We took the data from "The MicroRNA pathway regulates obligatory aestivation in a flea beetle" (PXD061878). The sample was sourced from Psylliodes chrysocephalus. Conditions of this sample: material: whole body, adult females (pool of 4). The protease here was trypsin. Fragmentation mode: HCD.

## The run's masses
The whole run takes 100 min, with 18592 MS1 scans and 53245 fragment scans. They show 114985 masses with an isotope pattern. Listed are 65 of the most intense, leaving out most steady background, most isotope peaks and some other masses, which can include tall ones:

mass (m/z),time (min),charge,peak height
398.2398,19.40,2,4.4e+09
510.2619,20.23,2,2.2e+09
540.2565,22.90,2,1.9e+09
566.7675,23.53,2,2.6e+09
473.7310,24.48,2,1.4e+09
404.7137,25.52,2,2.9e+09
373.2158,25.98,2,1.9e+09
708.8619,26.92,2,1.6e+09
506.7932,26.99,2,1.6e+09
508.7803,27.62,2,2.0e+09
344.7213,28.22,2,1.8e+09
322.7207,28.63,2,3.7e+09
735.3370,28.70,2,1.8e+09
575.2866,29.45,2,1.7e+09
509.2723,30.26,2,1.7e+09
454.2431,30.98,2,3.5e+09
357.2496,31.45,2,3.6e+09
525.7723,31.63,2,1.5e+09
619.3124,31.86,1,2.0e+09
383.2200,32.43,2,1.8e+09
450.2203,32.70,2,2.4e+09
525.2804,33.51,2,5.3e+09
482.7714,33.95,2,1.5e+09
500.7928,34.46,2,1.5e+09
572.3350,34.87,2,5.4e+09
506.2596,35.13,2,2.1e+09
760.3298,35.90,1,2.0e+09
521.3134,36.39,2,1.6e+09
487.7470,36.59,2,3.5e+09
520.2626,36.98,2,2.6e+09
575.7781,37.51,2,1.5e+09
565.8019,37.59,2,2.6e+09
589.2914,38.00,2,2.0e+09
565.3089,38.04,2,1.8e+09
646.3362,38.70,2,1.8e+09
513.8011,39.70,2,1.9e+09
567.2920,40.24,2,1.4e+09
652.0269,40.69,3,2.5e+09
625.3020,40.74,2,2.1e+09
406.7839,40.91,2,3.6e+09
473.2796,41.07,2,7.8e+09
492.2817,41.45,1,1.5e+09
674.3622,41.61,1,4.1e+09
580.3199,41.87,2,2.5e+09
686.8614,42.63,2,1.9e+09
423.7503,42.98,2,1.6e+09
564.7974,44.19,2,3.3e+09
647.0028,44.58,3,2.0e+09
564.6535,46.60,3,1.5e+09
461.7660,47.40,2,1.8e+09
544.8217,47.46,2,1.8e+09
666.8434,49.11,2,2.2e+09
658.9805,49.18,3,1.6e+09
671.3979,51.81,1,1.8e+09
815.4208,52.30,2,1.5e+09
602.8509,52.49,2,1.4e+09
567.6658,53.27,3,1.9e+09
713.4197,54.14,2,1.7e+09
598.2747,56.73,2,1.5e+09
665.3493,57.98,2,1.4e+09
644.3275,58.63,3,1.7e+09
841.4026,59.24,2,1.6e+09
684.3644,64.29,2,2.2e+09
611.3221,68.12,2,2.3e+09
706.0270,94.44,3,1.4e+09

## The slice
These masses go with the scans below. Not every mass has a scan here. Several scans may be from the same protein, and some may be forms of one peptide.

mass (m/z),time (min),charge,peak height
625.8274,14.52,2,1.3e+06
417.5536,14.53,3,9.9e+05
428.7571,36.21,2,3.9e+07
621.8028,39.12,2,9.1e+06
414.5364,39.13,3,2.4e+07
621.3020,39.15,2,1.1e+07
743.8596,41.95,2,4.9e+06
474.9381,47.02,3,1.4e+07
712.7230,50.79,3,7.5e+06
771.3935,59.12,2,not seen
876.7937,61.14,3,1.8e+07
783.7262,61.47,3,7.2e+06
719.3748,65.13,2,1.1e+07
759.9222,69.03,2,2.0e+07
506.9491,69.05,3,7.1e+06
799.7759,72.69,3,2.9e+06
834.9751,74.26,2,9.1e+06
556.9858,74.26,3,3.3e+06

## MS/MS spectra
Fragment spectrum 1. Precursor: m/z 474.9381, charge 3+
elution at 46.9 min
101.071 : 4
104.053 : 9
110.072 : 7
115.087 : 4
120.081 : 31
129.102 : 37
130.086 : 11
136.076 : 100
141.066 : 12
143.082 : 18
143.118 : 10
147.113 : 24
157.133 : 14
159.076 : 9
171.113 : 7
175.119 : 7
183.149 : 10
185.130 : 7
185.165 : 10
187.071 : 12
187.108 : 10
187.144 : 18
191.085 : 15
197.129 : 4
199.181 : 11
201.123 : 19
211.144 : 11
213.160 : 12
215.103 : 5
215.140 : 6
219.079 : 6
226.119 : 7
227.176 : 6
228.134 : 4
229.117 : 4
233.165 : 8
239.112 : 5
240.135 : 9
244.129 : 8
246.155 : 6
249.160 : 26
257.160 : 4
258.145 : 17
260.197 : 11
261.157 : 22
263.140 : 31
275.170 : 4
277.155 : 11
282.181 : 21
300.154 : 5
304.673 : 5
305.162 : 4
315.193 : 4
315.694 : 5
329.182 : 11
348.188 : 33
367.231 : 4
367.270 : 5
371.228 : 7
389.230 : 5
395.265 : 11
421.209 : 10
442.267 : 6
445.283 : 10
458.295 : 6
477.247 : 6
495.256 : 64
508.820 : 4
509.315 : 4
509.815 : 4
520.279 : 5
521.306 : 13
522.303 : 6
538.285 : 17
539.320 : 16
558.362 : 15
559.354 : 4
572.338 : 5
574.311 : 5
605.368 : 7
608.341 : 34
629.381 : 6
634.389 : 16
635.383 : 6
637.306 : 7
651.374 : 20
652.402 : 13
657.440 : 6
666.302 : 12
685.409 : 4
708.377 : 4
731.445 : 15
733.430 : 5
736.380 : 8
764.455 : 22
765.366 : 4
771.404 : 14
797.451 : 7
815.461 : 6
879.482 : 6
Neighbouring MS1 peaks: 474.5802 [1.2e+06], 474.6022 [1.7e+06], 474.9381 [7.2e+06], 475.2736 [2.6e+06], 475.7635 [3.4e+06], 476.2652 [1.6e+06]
Fragment ions: 147.113 [y1] | 261.157 [y2] | 348.188 [y3] | 495.256 [y4] | 608.341 [y5] | 304.673 [y5++] | 771.404 [y6] | 258.145 [b2] | 539.320 [b5] | 652.402 [b6] | 815.461 [b7] | 129.102 [y1-H2O] | 130.086 [y1-NH3] | 244.129 [y2-NH3] | 477.247 [y4-H2O] | 240.135 [b2-H2O] | 521.306 [b5-H2O] | 634.389 [b6-H2O] | 635.383 [b6-NH3] | 797.451 [b7-H2O] | 282.181 [internal PLA] | 395.265 [internal PLAL] | 120.081 [imm. F] | 136.076 [imm. Y]
What it could be: {"EKPLALYIFSNK": "secure"}
Protein: Aldehyde dehydrogenase (PSYICH_LOCUS2179, A0A9P0CL74)

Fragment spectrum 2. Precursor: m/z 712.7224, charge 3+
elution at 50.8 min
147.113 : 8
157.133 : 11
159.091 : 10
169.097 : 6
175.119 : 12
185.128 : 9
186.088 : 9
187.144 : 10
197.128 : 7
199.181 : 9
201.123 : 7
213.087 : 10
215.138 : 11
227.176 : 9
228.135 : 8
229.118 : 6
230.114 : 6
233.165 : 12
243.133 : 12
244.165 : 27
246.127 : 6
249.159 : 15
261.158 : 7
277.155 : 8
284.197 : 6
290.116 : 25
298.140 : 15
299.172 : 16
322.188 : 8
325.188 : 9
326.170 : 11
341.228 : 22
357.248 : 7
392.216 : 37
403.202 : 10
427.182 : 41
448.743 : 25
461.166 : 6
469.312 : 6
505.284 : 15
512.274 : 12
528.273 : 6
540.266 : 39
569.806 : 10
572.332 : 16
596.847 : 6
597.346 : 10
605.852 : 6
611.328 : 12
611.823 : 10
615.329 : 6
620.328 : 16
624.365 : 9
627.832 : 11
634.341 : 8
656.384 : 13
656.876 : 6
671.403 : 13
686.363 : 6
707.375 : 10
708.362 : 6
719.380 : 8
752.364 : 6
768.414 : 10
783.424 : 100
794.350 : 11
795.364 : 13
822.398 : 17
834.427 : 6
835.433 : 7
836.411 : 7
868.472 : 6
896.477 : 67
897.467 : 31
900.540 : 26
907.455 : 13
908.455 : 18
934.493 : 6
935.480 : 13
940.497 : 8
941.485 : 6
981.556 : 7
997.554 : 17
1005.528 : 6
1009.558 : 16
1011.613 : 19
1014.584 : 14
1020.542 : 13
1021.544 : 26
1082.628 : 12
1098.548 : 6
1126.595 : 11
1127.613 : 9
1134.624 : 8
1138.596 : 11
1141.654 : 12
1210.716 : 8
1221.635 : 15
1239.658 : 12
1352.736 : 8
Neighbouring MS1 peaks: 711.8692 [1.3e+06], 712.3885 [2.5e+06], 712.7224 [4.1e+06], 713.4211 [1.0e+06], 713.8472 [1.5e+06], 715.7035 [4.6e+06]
Fragment ions: 147.113 [y1] | 244.165 [y2] | 357.248 [y3] | 615.329 [y5] | 686.363 [y6] | 783.424 [y7] | 392.216 [y7++] | 997.554 [y9] | 1126.595 [y10] | 185.128 [b2] | 341.228 [b3] | 624.365 [b5] | 768.414 [b7] | 896.477 [b8] | 448.743 [b8++] | 1009.558 [b9] | 505.284 [b9++] | 1138.596 [b10] | 569.806 [b10++] | 1239.658 [b11] | 620.328 [b11++] | 1352.736 [b12] | 1221.635 [b11-H2O] | 611.328 [b11-H2O++] | 611.823 [b11-NH3++] | 157.133 [a2] | 298.140 [internal PAE] | 299.172 [internal GQI] | 427.182 [internal PAEE] | 540.266 [internal PAEEI] | 159.091 [imm. W]
What it could be: {"ALRPWSGQIETLPAEEIPK picked at isotope +1": "secure"}
Protein: Galactose-1-phosphate uridylyltransferase (PSYICH_LOCUS6578, A0A9P0GD81)

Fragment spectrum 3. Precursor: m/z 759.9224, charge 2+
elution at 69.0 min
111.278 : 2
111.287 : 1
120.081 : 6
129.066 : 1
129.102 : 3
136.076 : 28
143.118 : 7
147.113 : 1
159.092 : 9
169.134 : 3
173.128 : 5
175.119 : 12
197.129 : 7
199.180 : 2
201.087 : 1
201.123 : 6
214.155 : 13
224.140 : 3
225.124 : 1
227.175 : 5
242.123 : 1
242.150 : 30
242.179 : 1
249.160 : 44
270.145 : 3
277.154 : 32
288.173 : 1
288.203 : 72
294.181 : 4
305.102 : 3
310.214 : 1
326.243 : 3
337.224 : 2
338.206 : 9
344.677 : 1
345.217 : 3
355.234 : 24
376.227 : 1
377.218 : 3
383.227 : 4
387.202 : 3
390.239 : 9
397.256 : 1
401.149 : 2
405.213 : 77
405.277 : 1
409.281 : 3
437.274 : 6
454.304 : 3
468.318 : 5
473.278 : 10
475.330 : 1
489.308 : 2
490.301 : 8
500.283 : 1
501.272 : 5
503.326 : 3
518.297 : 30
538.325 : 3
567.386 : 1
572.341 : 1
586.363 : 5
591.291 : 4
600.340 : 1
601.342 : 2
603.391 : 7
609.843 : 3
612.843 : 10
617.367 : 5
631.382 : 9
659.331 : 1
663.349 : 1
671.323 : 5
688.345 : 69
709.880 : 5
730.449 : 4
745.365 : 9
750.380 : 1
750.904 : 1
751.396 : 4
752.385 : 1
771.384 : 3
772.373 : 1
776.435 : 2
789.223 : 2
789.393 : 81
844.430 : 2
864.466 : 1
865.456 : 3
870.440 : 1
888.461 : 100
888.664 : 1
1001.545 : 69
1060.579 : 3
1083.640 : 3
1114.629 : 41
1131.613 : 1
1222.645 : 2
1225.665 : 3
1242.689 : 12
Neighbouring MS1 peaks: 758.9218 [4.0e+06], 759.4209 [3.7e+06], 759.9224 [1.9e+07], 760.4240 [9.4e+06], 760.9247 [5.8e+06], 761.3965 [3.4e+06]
Fragment ions: 175.119 [y1] | 288.203 [y2] | 591.291 [y5] | 688.345 [y6] | 344.677 [y6++] | 789.393 [y7] | 888.461 [y8] | 1001.545 [y9] | 501.272 [y9++] | 1114.629 [y10] | 1242.689 [y11] | 277.154 [b2] | 405.213 [b3] | 518.297 [b4] | 631.382 [b5] | 730.449 [b6] | 671.323 [y6-NH3] | 771.384 [y7-H2O] | 772.373 [y7-NH3] | 1225.665 [y11-NH3] | 612.843 [y11-H2O++] | 387.202 [b3-H2O] | 500.283 [b4-H2O] | 249.160 [a2] | 377.218 [a3] | 490.301 [a4] | 173.128 [internal VT-CO] | 199.180 [internal LL-CO] | 201.123 [internal VT] | 214.155 [internal LQ-CO] | 227.175 [internal LL] | 242.150 [internal LQ] | 326.243 [internal LLV] | 355.234 [internal LQL] | 401.149 [internal PGMD] | 454.304 [internal QLLV] | 468.318 [internal LQLL] | 136.076 [imm. Y]
What it could be: {"YLQLLVTPGMDIR": "secure"}
Protein: Aldehyde dehydrogenase (PSYICH_LOCUS2179, A0A9P0CL74)

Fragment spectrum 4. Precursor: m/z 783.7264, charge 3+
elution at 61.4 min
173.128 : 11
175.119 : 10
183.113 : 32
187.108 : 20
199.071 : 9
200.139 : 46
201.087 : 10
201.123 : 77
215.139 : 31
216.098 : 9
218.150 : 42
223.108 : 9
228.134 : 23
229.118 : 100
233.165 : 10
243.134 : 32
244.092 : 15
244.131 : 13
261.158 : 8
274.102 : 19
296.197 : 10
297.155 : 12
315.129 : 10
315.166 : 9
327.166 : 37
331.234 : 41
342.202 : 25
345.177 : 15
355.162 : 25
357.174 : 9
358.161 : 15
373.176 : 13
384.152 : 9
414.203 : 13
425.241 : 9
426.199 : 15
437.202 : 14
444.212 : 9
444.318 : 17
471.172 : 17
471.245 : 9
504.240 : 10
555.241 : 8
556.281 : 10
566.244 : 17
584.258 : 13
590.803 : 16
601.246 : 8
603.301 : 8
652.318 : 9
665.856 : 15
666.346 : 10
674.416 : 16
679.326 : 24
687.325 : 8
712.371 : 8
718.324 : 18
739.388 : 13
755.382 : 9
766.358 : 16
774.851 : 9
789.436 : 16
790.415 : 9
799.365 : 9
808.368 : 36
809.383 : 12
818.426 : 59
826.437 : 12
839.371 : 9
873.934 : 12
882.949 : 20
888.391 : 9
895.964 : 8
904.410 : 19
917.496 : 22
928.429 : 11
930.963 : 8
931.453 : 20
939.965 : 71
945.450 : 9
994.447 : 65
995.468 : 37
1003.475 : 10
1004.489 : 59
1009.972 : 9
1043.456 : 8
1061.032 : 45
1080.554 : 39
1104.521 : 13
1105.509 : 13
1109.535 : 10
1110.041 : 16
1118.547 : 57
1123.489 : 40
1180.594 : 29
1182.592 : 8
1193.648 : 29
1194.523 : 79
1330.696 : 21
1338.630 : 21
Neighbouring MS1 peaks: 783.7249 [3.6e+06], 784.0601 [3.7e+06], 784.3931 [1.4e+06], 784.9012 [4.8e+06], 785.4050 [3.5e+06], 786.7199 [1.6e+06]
Fragment ions: 218.150 [y2] | 331.234 [y3] | 444.318 [y4] | 674.416 [y6] | 789.436 [y7] | 917.496 [y8] | 1080.554 [y9] | 1193.648 [y10] | 1330.696 [y11] | 665.856 [y11++] | 739.388 [y12++] | 818.426 [y14++] | 882.949 [y15++] | 939.965 [y16++] | 1004.489 [y17++] | 1061.032 [y18++] | 1118.547 [y19++] | 229.118 [b2] | 342.202 [b3] | 471.245 [b4] | 1009.972 [b17++] | 200.139 [y2-H2O] | 873.934 [y15-H2O++] | 930.963 [y16-H2O++] | 931.453 [y16-NH3++] | 1109.535 [y19-H2O++] | 1110.041 [y19-NH3++] | 201.123 [a2] | 215.139 [internal LE-CO] | 216.098 [internal EN-CO] | 243.134 [internal LE] | 244.092 [internal EN] | 358.161 [internal DLE]
What it could be: {"IDLENEGTFHLYQDTEILAK": "secure"}
Protein: 10 kDa heat shock protein, mitochondrial (PSYICH_LOCUS2391, A0A9P0CMZ6)
Further peaks fit a co-eluting peptide: ESGVAEWELEMMR, 2+, precursor 783.85. Ions: 175.119 [y1] | 274.102 [b3] | 437.202 [y3] | 444.212 [b5] | 566.244 [y4] | 679.326 [y5] | 808.368 [y6] | 994.447 [y7] | 1123.489 [y8] | 1194.523 [y9]

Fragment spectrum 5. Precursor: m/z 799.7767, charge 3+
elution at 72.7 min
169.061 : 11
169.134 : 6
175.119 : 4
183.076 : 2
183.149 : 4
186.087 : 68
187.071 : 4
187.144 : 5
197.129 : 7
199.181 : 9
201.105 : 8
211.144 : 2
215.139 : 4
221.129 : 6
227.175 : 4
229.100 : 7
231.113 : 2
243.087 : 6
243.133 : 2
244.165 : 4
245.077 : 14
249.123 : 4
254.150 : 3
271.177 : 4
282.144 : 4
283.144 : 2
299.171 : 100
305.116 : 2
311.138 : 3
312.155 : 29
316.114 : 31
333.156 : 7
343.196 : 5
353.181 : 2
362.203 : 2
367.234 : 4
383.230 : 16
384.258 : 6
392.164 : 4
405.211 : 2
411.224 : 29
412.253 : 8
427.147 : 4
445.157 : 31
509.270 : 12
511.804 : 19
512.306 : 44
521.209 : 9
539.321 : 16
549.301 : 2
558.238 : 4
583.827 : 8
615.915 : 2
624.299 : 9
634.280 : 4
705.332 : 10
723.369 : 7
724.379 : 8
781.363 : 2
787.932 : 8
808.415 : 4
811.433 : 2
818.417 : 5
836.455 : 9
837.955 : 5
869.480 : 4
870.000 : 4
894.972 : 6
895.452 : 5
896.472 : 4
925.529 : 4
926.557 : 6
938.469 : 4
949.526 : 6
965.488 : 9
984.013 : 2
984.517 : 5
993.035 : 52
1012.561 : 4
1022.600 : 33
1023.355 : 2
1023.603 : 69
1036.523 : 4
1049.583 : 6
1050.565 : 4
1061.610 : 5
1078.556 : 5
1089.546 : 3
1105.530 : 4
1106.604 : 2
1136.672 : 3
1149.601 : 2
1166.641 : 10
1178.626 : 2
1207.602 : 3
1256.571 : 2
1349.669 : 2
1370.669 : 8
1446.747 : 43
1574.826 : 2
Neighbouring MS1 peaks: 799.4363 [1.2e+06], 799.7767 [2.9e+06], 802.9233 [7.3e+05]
Fragment ions: 362.203 [y4] | 509.270 [y5] | 624.299 [y6] | 723.369 [y7] | 836.455 [y8] | 949.526 [y9] | 1446.747 [y14] | 1574.826 [y15] | 787.932 [y15++] | 894.972 [y17++] | 993.035 [y19++] | 1049.583 [y20++] | 187.071 [b2] | 724.379 [b7] | 1349.669 [b13] | 837.955 [b16++] | 353.181 [y7-H2O++] | 984.013 [y19-H2O++] | 984.517 [y19-NH3++] | 169.061 [b2-H2O] | 282.144 [b3-H2O] | 312.155 [internal PVD] | 343.196 [internal DVK] | 411.224 [internal PVDV] | 539.321 [internal PVDVK]
What it could be: {"GELIPVDVKPGDEVILVDFGGTK": "probable"}
Protein: 10 kDa heat shock protein, mitochondrial (PSYICH_LOCUS2391, A0A9P0CMZ6)

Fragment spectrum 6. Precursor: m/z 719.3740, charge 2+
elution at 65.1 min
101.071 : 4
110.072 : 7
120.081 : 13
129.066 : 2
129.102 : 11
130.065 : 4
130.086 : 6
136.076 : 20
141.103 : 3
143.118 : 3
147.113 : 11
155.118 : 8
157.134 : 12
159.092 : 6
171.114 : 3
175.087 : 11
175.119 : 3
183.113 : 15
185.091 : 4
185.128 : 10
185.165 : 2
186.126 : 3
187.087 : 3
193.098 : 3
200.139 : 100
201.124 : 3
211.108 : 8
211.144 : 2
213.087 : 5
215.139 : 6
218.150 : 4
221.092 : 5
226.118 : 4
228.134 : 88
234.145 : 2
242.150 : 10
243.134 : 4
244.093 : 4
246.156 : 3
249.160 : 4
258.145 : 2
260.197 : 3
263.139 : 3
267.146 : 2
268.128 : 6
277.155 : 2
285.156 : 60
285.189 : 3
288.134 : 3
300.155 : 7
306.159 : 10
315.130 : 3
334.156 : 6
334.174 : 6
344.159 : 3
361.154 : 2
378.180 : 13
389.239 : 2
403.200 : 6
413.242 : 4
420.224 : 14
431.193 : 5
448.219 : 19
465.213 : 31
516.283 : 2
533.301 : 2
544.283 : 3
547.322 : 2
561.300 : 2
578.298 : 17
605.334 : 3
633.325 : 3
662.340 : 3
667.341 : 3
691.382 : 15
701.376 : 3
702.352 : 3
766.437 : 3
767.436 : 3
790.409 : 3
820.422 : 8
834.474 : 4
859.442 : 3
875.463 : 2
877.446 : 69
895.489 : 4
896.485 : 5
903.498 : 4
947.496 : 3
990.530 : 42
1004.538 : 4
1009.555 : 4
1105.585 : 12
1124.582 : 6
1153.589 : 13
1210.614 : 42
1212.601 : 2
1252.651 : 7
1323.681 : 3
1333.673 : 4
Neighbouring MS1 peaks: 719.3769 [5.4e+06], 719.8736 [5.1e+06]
Fragment ions: 147.113 [y1] | 218.150 [y2] | 378.180 [y3] | 465.213 [y4] | 578.298 [y5] | 691.382 [y6] | 820.422 [y7] | 877.446 [y8] | 990.530 [y9] | 1153.589 [y10] | 1210.614 [y11] | 228.134 [b2] | 285.156 [b3] | 448.219 [b4] | 561.300 [b5] | 129.102 [y1-H2O] | 130.086 [y1-NH3] | 201.124 [y2-NH3] | 361.154 [y3-NH3] | 859.442 [y8-H2O] | 211.108 [b2-NH3] | 267.146 [b3-H2O] | 268.128 [b3-NH3] | 431.193 [b4-NH3] | 200.139 [a2] | 420.224 [a4] | 143.118 [internal LG-CO] | 171.114 [internal LG] | 193.098 [internal GY-CO] | 215.139 [internal EL-CO] | 221.092 [internal GY] | 243.134 [internal EL] | 249.160 [internal YI-CO] | 277.155 [internal YI] | 300.155 [internal IGE] | 334.174 [internal LGY] | 413.242 [internal IGEL] | 136.076 [imm. Y]
What it could be: {"NLGYIGELLSC(cam)AK": "secure"}
Protein: Aldehyde dehydrogenase (PSYICH_LOCUS2179, A0A9P0CL74)

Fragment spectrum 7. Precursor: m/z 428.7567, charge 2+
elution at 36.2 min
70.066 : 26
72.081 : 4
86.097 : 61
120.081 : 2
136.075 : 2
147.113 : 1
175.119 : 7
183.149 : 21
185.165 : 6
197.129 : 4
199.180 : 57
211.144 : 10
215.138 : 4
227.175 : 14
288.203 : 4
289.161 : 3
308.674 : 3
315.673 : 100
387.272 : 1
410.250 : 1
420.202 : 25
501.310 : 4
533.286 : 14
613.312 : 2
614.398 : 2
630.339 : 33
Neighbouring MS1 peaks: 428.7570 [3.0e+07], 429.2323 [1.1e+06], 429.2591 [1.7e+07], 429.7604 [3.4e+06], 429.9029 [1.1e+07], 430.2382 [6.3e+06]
Fragment ions: 175.119 [y1] | 289.161 [y2] | 420.202 [y3] | 533.286 [y4] | 630.339 [y5] | 315.673 [y5++] | 227.175 [b2] | 613.312 [y5-NH3] | 199.180 [a2] | 183.149 [internal LP-CO] | 211.144 [internal LP] | 70.066 [imm. P] | 86.097 [imm. L/I]
What it could be: {"LLPLMNR": "probable"}
Protein: 10 kDa heat shock protein, mitochondrial (PSYICH_LOCUS2391, A0A9P0CMZ6)

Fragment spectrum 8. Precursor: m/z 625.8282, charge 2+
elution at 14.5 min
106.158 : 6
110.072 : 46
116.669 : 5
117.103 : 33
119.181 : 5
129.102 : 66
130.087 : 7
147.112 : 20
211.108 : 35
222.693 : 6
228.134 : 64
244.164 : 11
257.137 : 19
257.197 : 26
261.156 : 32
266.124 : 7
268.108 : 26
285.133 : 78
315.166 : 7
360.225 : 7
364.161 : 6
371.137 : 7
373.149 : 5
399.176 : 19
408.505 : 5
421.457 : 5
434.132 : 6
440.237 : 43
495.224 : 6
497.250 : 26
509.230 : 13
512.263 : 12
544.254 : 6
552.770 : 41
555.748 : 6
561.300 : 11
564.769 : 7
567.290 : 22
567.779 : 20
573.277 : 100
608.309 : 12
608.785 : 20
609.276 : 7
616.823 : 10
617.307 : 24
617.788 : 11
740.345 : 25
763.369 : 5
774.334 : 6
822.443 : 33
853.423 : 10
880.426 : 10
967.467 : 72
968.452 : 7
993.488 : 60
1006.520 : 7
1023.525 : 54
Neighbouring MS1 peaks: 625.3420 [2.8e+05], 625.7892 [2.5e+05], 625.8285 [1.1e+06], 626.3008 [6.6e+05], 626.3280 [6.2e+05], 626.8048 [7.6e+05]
Fragment ions: 147.112 [y1] | 261.156 [y2] | 360.225 [y3] | 822.443 [y7] | 1023.525 [y9] | 512.263 [y9++] | 228.134 [b2] | 315.166 [b3] | 552.770 [b10++] | 129.102 [y1-H2O] | 130.087 [y1-NH3] | 567.290 [y10-H2O++] | 567.779 [y10-NH3++] | 211.108 [b2-NH3] | 509.230 [b5-NH3] | 544.254 [b10-NH3++] | 616.823 [p-H2O++] | 617.307 [p-NH3++] | 364.161 [internal PEH] | 110.072 [imm. H]
What it could be: {"VQSNPEHVVNK": "probable"}
Protein: Aldehyde dehydrogenase (PSYICH_LOCUS2179, A0A9P0CL74)
Further peaks fit a co-eluting peptide: FHNLNADHQR, 2+, precursor 626.30. Ions: 285.133 [b2] | 399.176 [b3] | 440.237 [y3] | 740.345 [y6] | 853.423 [y7] | 967.467 [y8]

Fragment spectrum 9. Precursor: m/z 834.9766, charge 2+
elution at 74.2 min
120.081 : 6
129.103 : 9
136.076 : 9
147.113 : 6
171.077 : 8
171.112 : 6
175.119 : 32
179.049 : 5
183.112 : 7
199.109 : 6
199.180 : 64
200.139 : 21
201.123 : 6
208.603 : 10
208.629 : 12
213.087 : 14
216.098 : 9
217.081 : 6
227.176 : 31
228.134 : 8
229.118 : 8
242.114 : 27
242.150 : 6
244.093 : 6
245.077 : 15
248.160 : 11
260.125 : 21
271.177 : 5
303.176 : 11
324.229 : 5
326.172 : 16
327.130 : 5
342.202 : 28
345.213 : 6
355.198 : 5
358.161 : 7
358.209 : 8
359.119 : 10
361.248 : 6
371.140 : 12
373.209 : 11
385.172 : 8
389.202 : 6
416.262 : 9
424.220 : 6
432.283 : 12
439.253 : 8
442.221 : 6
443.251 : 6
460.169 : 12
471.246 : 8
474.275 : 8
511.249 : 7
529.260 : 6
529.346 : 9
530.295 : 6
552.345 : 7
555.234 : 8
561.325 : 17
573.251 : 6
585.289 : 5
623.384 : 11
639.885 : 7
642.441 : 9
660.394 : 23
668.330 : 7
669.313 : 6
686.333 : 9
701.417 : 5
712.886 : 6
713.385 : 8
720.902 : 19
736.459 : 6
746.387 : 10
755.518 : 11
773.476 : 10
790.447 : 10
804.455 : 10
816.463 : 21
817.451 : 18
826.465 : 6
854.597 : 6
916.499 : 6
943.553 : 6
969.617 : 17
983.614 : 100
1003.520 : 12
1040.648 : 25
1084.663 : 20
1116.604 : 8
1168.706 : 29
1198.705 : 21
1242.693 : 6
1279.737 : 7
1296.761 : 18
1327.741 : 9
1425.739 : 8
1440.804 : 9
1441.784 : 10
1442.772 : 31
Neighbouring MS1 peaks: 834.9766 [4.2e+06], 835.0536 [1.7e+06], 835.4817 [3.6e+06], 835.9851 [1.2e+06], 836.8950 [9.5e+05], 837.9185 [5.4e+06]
Fragment ions: 147.113 [y1] | 248.160 [y2] | 361.248 [y3] | 432.283 [y4] | 561.325 [y5] | 660.394 [y6] | 773.476 [y7] | 983.614 [y9] | 1084.663 [y10] | 1198.705 [y11] | 1327.741 [y12] | 1442.772 [y13] | 227.176 [b2] | 342.202 [b3] | 471.246 [b4] | 585.289 [b5] | 686.333 [b6] | 129.103 [y1-H2O] | 1425.739 [y13-NH3] | 712.886 [y13-H2O++] | 668.330 [b6-H2O] | 669.313 [b6-NH3] | 199.180 [a2] | 443.251 [a4] | 826.465 [p-NH3++] | 324.229 [internal PLI] | 358.161 [internal LDE] | 359.119 [internal DEN] | 460.169 [internal DENT] | 713.385 [y13-H2O++ iso1]
What it could be: {"LLDENTPLIVEALTK": "secure"}
Protein: Aldehyde dehydrogenase (PSYICH_LOCUS2179, A0A9P0CL74)

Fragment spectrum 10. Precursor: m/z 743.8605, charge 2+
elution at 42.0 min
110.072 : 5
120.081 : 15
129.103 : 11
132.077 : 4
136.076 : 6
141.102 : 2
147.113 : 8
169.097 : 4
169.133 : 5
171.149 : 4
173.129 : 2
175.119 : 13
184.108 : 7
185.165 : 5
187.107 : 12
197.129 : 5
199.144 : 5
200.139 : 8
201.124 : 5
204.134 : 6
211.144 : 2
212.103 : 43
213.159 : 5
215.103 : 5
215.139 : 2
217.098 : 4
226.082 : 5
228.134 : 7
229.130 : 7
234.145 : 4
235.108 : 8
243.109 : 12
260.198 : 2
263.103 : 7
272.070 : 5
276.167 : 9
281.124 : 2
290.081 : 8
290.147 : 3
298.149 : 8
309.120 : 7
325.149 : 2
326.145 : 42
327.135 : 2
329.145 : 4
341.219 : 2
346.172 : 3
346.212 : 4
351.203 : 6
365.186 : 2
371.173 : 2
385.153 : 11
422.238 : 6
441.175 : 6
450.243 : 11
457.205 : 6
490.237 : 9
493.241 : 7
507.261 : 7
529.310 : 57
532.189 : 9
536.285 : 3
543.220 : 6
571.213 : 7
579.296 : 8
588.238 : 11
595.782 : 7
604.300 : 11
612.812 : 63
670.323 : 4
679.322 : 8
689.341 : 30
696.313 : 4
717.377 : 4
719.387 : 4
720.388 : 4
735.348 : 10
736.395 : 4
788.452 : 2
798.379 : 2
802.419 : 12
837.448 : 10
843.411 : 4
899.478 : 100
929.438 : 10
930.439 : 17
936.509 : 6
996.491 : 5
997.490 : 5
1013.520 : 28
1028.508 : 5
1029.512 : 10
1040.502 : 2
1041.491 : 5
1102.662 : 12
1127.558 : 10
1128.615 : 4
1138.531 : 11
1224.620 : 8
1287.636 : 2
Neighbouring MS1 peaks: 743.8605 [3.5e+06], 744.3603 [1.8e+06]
Fragment ions: 175.119 [y1] | 276.167 [y2] | 529.310 [y5] | 689.341 [y6] | 802.419 [y7] | 899.478 [y8] | 450.243 [y8++] | 1013.520 [y9] | 507.261 [y9++] | 1127.558 [y10] | 1224.620 [y11] | 612.812 [y11++] | 670.323 [y12++] | 263.103 [b2] | 588.238 [b5] | 798.379 [b7] | 996.491 [y9-NH3] | 604.300 [y11-NH3++] | 571.213 [b5-NH3] | 235.108 [a2] | 735.348 [p-NH3++] | 173.129 [internal VT-CO] | 184.108 [internal PN-CO] | 201.124 [internal VT] | 211.144 [internal PL] | 212.103 [internal PN] | 326.145 [internal PNN] | 371.173 [internal PLC(cam)] | 441.175 [internal DPNN] | 536.285 [internal PNNPL] | 696.313 [internal PNNPLC(cam)] | 120.081 [imm. F] | 997.490 [y9-NH3 iso1]
What it could be: {"FDPNNPLC(cam)PGVTR": "secure"}
Protein: Galactose-1-phosphate uridylyltransferase (PSYICH_LOCUS6578, A0A9P0GD81)

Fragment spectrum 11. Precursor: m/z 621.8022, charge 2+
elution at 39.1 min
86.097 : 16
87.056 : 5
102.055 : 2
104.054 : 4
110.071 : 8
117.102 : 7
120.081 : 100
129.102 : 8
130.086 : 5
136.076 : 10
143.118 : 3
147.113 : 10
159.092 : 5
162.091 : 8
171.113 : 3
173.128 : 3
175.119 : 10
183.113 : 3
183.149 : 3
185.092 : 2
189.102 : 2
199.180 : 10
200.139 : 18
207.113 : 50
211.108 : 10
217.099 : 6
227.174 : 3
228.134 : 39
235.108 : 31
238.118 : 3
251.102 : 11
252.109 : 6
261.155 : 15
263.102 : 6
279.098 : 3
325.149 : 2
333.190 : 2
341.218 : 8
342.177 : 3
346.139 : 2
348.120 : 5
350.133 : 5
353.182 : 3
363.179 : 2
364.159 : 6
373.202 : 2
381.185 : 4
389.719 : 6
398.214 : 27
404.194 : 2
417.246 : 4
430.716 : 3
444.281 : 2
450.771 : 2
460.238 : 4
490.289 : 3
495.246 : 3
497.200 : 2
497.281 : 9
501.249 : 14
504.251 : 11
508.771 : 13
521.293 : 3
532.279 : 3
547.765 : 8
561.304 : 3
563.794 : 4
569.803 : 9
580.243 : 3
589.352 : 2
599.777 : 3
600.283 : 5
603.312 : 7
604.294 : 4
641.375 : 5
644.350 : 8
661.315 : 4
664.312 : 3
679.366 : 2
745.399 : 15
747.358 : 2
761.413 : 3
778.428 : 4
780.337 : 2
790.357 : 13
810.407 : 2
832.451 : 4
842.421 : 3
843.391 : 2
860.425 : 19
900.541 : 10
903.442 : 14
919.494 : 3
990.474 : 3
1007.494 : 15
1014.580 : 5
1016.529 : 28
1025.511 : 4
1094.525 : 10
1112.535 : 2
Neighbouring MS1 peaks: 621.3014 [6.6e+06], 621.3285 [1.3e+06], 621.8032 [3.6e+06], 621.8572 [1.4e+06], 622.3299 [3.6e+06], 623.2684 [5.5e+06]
Fragment ions: 147.113 [y1] | 261.155 [y2] | 398.214 [y3] | 497.281 [y4] | 644.350 [y5] | 745.399 [y6] | 373.202 [y6++] | 860.425 [y7] | 430.716 [y7++] | 1007.494 [y8] | 504.251 [y8++] | 1094.525 [y9] | 547.765 [y9++] | 235.108 [b2] | 497.200 [b4] | 129.102 [y1-H2O] | 130.086 [y1-NH3] | 381.185 [y3-NH3] | 842.421 [y7-H2O] | 843.391 [y7-NH3] | 990.474 [y8-NH3] | 495.246 [y8-H2O++] | 217.099 [b2-H2O] | 580.243 [b5-H2O] | 207.113 [a2] | 252.109 [internal HN] | 263.102 [internal FD] | 350.133 [internal SFD] | 87.056 [imm. N] | 110.071 [imm. H] | 120.081 [imm. F]
What it could be: {"FSFDTFVHNK picked at isotope +1": "secure"}
Protein: Aldehyde dehydrogenase (PSYICH_LOCUS2179, A0A9P0CL74)

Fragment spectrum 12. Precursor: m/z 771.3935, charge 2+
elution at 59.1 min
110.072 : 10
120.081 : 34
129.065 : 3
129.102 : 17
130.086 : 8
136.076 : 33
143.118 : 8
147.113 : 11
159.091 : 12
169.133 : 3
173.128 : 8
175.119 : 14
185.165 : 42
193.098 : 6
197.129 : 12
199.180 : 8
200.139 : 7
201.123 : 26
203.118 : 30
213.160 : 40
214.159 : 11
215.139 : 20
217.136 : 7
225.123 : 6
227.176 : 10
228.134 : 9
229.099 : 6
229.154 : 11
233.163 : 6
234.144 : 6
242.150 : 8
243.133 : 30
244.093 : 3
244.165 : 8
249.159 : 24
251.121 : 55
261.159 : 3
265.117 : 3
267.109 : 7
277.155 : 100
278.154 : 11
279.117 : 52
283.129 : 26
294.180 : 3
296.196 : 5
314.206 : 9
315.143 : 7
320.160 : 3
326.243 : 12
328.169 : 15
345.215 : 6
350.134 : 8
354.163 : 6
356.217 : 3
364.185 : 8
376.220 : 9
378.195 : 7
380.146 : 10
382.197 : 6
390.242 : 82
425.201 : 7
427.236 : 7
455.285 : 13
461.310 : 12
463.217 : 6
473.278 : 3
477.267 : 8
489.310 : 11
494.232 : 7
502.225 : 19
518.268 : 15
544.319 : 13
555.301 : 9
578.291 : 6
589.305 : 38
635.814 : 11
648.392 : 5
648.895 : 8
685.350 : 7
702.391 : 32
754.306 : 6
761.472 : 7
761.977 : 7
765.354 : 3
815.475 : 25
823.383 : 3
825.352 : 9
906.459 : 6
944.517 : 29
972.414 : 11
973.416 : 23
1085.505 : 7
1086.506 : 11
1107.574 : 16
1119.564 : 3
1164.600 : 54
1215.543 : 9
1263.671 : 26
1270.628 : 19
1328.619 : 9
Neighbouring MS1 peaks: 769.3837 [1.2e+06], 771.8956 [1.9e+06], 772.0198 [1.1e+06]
Fragment ions: 175.119 [y1] | 518.268 [y4] | 589.305 [y5] | 702.391 [y6] | 815.475 [y7] | 944.517 [y8] | 1107.574 [y9] | 1164.600 [y10] | 1263.671 [y11] | 279.117 [b2] | 251.121 [a2] | 320.160 [internal VGY] | 350.134 [internal GYE] | 356.217 [internal ELL] | 463.217 [internal GYEL] | 120.081 [imm. F] | 136.076 [imm. Y]
What it could be: {"FMVGYELLAQSQR": "secure"}
Protein: Galactose-1-phosphate uridylyltransferase (PSYICH_LOCUS6578, A0A9P0GD81)

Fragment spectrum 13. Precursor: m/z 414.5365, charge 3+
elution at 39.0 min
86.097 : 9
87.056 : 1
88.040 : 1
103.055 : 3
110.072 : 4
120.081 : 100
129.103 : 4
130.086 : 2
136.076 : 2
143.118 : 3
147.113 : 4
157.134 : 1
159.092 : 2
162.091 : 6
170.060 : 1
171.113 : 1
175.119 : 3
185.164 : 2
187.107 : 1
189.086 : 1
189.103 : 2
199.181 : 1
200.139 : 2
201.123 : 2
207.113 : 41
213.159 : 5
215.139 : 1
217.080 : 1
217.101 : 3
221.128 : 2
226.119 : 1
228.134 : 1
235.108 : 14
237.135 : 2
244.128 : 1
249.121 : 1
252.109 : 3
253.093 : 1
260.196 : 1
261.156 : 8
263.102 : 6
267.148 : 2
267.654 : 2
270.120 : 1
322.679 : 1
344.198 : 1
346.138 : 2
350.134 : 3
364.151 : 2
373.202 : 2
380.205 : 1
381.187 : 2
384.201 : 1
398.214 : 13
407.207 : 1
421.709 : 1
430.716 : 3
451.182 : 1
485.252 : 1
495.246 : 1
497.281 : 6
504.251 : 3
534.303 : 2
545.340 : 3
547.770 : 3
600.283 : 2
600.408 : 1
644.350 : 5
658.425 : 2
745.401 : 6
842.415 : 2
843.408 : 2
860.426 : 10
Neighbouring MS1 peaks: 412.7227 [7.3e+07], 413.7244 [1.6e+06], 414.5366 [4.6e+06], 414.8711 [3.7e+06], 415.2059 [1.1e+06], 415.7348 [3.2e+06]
Fragment ions: 147.113 [y1] | 261.156 [y2] | 398.214 [y3] | 497.281 [y4] | 644.350 [y5] | 322.679 [y5++] | 745.401 [y6] | 373.202 [y6++] | 860.426 [y7] | 430.716 [y7++] | 504.251 [y8++] | 547.770 [y9++] | 235.108 [b2] | 129.103 [y1-H2O] | 130.086 [y1-NH3] | 244.128 [y2-NH3] | 380.205 [y3-H2O] | 381.187 [y3-NH3] | 842.415 [y7-H2O] | 421.709 [y7-H2O++] | 495.246 [y8-H2O++] | 207.113 [a2] | 189.086 [internal DT-CO] | 217.080 [internal DT] | 221.128 [internal TF-CO] | 237.135 [internal VH] | 249.121 [internal TF] | 252.109 [internal HN] | 263.102 [internal FD] | 346.138 [internal FDT-H2O] | 350.134 [internal SFD] | 364.151 [internal FDT] | 384.201 [internal FVH] | 451.182 [internal SFDT] | 485.252 [internal TFVH] | 87.056 [imm. N] | 88.040 [imm. D] | 110.072 [imm. H] | 120.081 [imm. F]
What it could be: {"FSFDTFVHNK": "secure"}
Protein: Aldehyde dehydrogenase (PSYICH_LOCUS2179, A0A9P0CL74)

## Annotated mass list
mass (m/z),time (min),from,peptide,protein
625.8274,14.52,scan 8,VQSNPEHVVNK,Aldehyde dehydrogenase (A0A9P0CL74)
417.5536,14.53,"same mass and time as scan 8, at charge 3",VQSNPEHVVNK,Aldehyde dehydrogenase (A0A9P0CL74)
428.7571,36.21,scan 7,LLPLMNR,"10 kDa heat shock protein, mitochondrial (A0A9P0CMZ6)"
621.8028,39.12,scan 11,FSFDTFVHNK picked at isotope +1,Aldehyde dehydrogenase (A0A9P0CL74)
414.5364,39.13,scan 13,FSFDTFVHNK,Aldehyde dehydrogenase (A0A9P0CL74)
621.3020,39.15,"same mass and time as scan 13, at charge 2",FSFDTFVHNK,Aldehyde dehydrogenase (A0A9P0CL74)
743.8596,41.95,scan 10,FDPNNPLC(cam)PGVTR,Galactose-1-phosphate uridylyltransferase (A0A9P0GD81)
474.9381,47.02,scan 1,EKPLALYIFSNK,Aldehyde dehydrogenase (A0A9P0CL74)
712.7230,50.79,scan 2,ALRPWSGQIETLPAEEIPK picked at isotope +1,Galactose-1-phosphate uridylyltransferase (A0A9P0GD81)
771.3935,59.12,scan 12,FMVGYELLAQSQR,Galactose-1-phosphate uridylyltransferase (A0A9P0GD81)
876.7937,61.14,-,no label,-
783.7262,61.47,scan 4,IDLENEGTFHLYQDTEILAK,"10 kDa heat shock protein, mitochondrial (A0A9P0CMZ6)"
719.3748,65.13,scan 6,NLGYIGELLSC(cam)AK,Aldehyde dehydrogenase (A0A9P0CL74)
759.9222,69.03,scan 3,YLQLLVTPGMDIR,Aldehyde dehydrogenase (A0A9P0CL74)
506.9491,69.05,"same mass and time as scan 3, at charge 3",YLQLLVTPGMDIR,Aldehyde dehydrogenase (A0A9P0CL74)
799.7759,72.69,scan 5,GELIPVDVKPGDEVILVDFGGTK,"10 kDa heat shock protein, mitochondrial (A0A9P0CMZ6)"
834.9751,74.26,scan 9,LLDENTPLIVEALTK,Aldehyde dehydrogenase (A0A9P0CL74)
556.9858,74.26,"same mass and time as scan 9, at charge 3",LLDENTPLIVEALTK,Aldehyde dehydrogenase (A0A9P0CL74)

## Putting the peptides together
- Scans 1, 3, 6, 8, 9, 11 and 13: 6 peptides of Aldehyde dehydrogenase (PSYICH_LOCUS2179, A0A9P0CL74). These scans cover residues 2-12, 38-52, 361-372, 419-428, 434-446 and 457-469 of its 498 residues.
- Scans 2, 10 and 12: 3 peptides of Galactose-1-phosphate uridylyltransferase (PSYICH_LOCUS6578, A0A9P0GD81). These scans cover residues 32-63 and 318-330 of its 350 residues.
- Scans 4, 5 and 7: 3 peptides of 10 kDa heat shock protein, mitochondrial (PSYICH_LOCUS2391, A0A9P0CMZ6). These scans cover residues 15-21 and 64-106 of its 109 residues.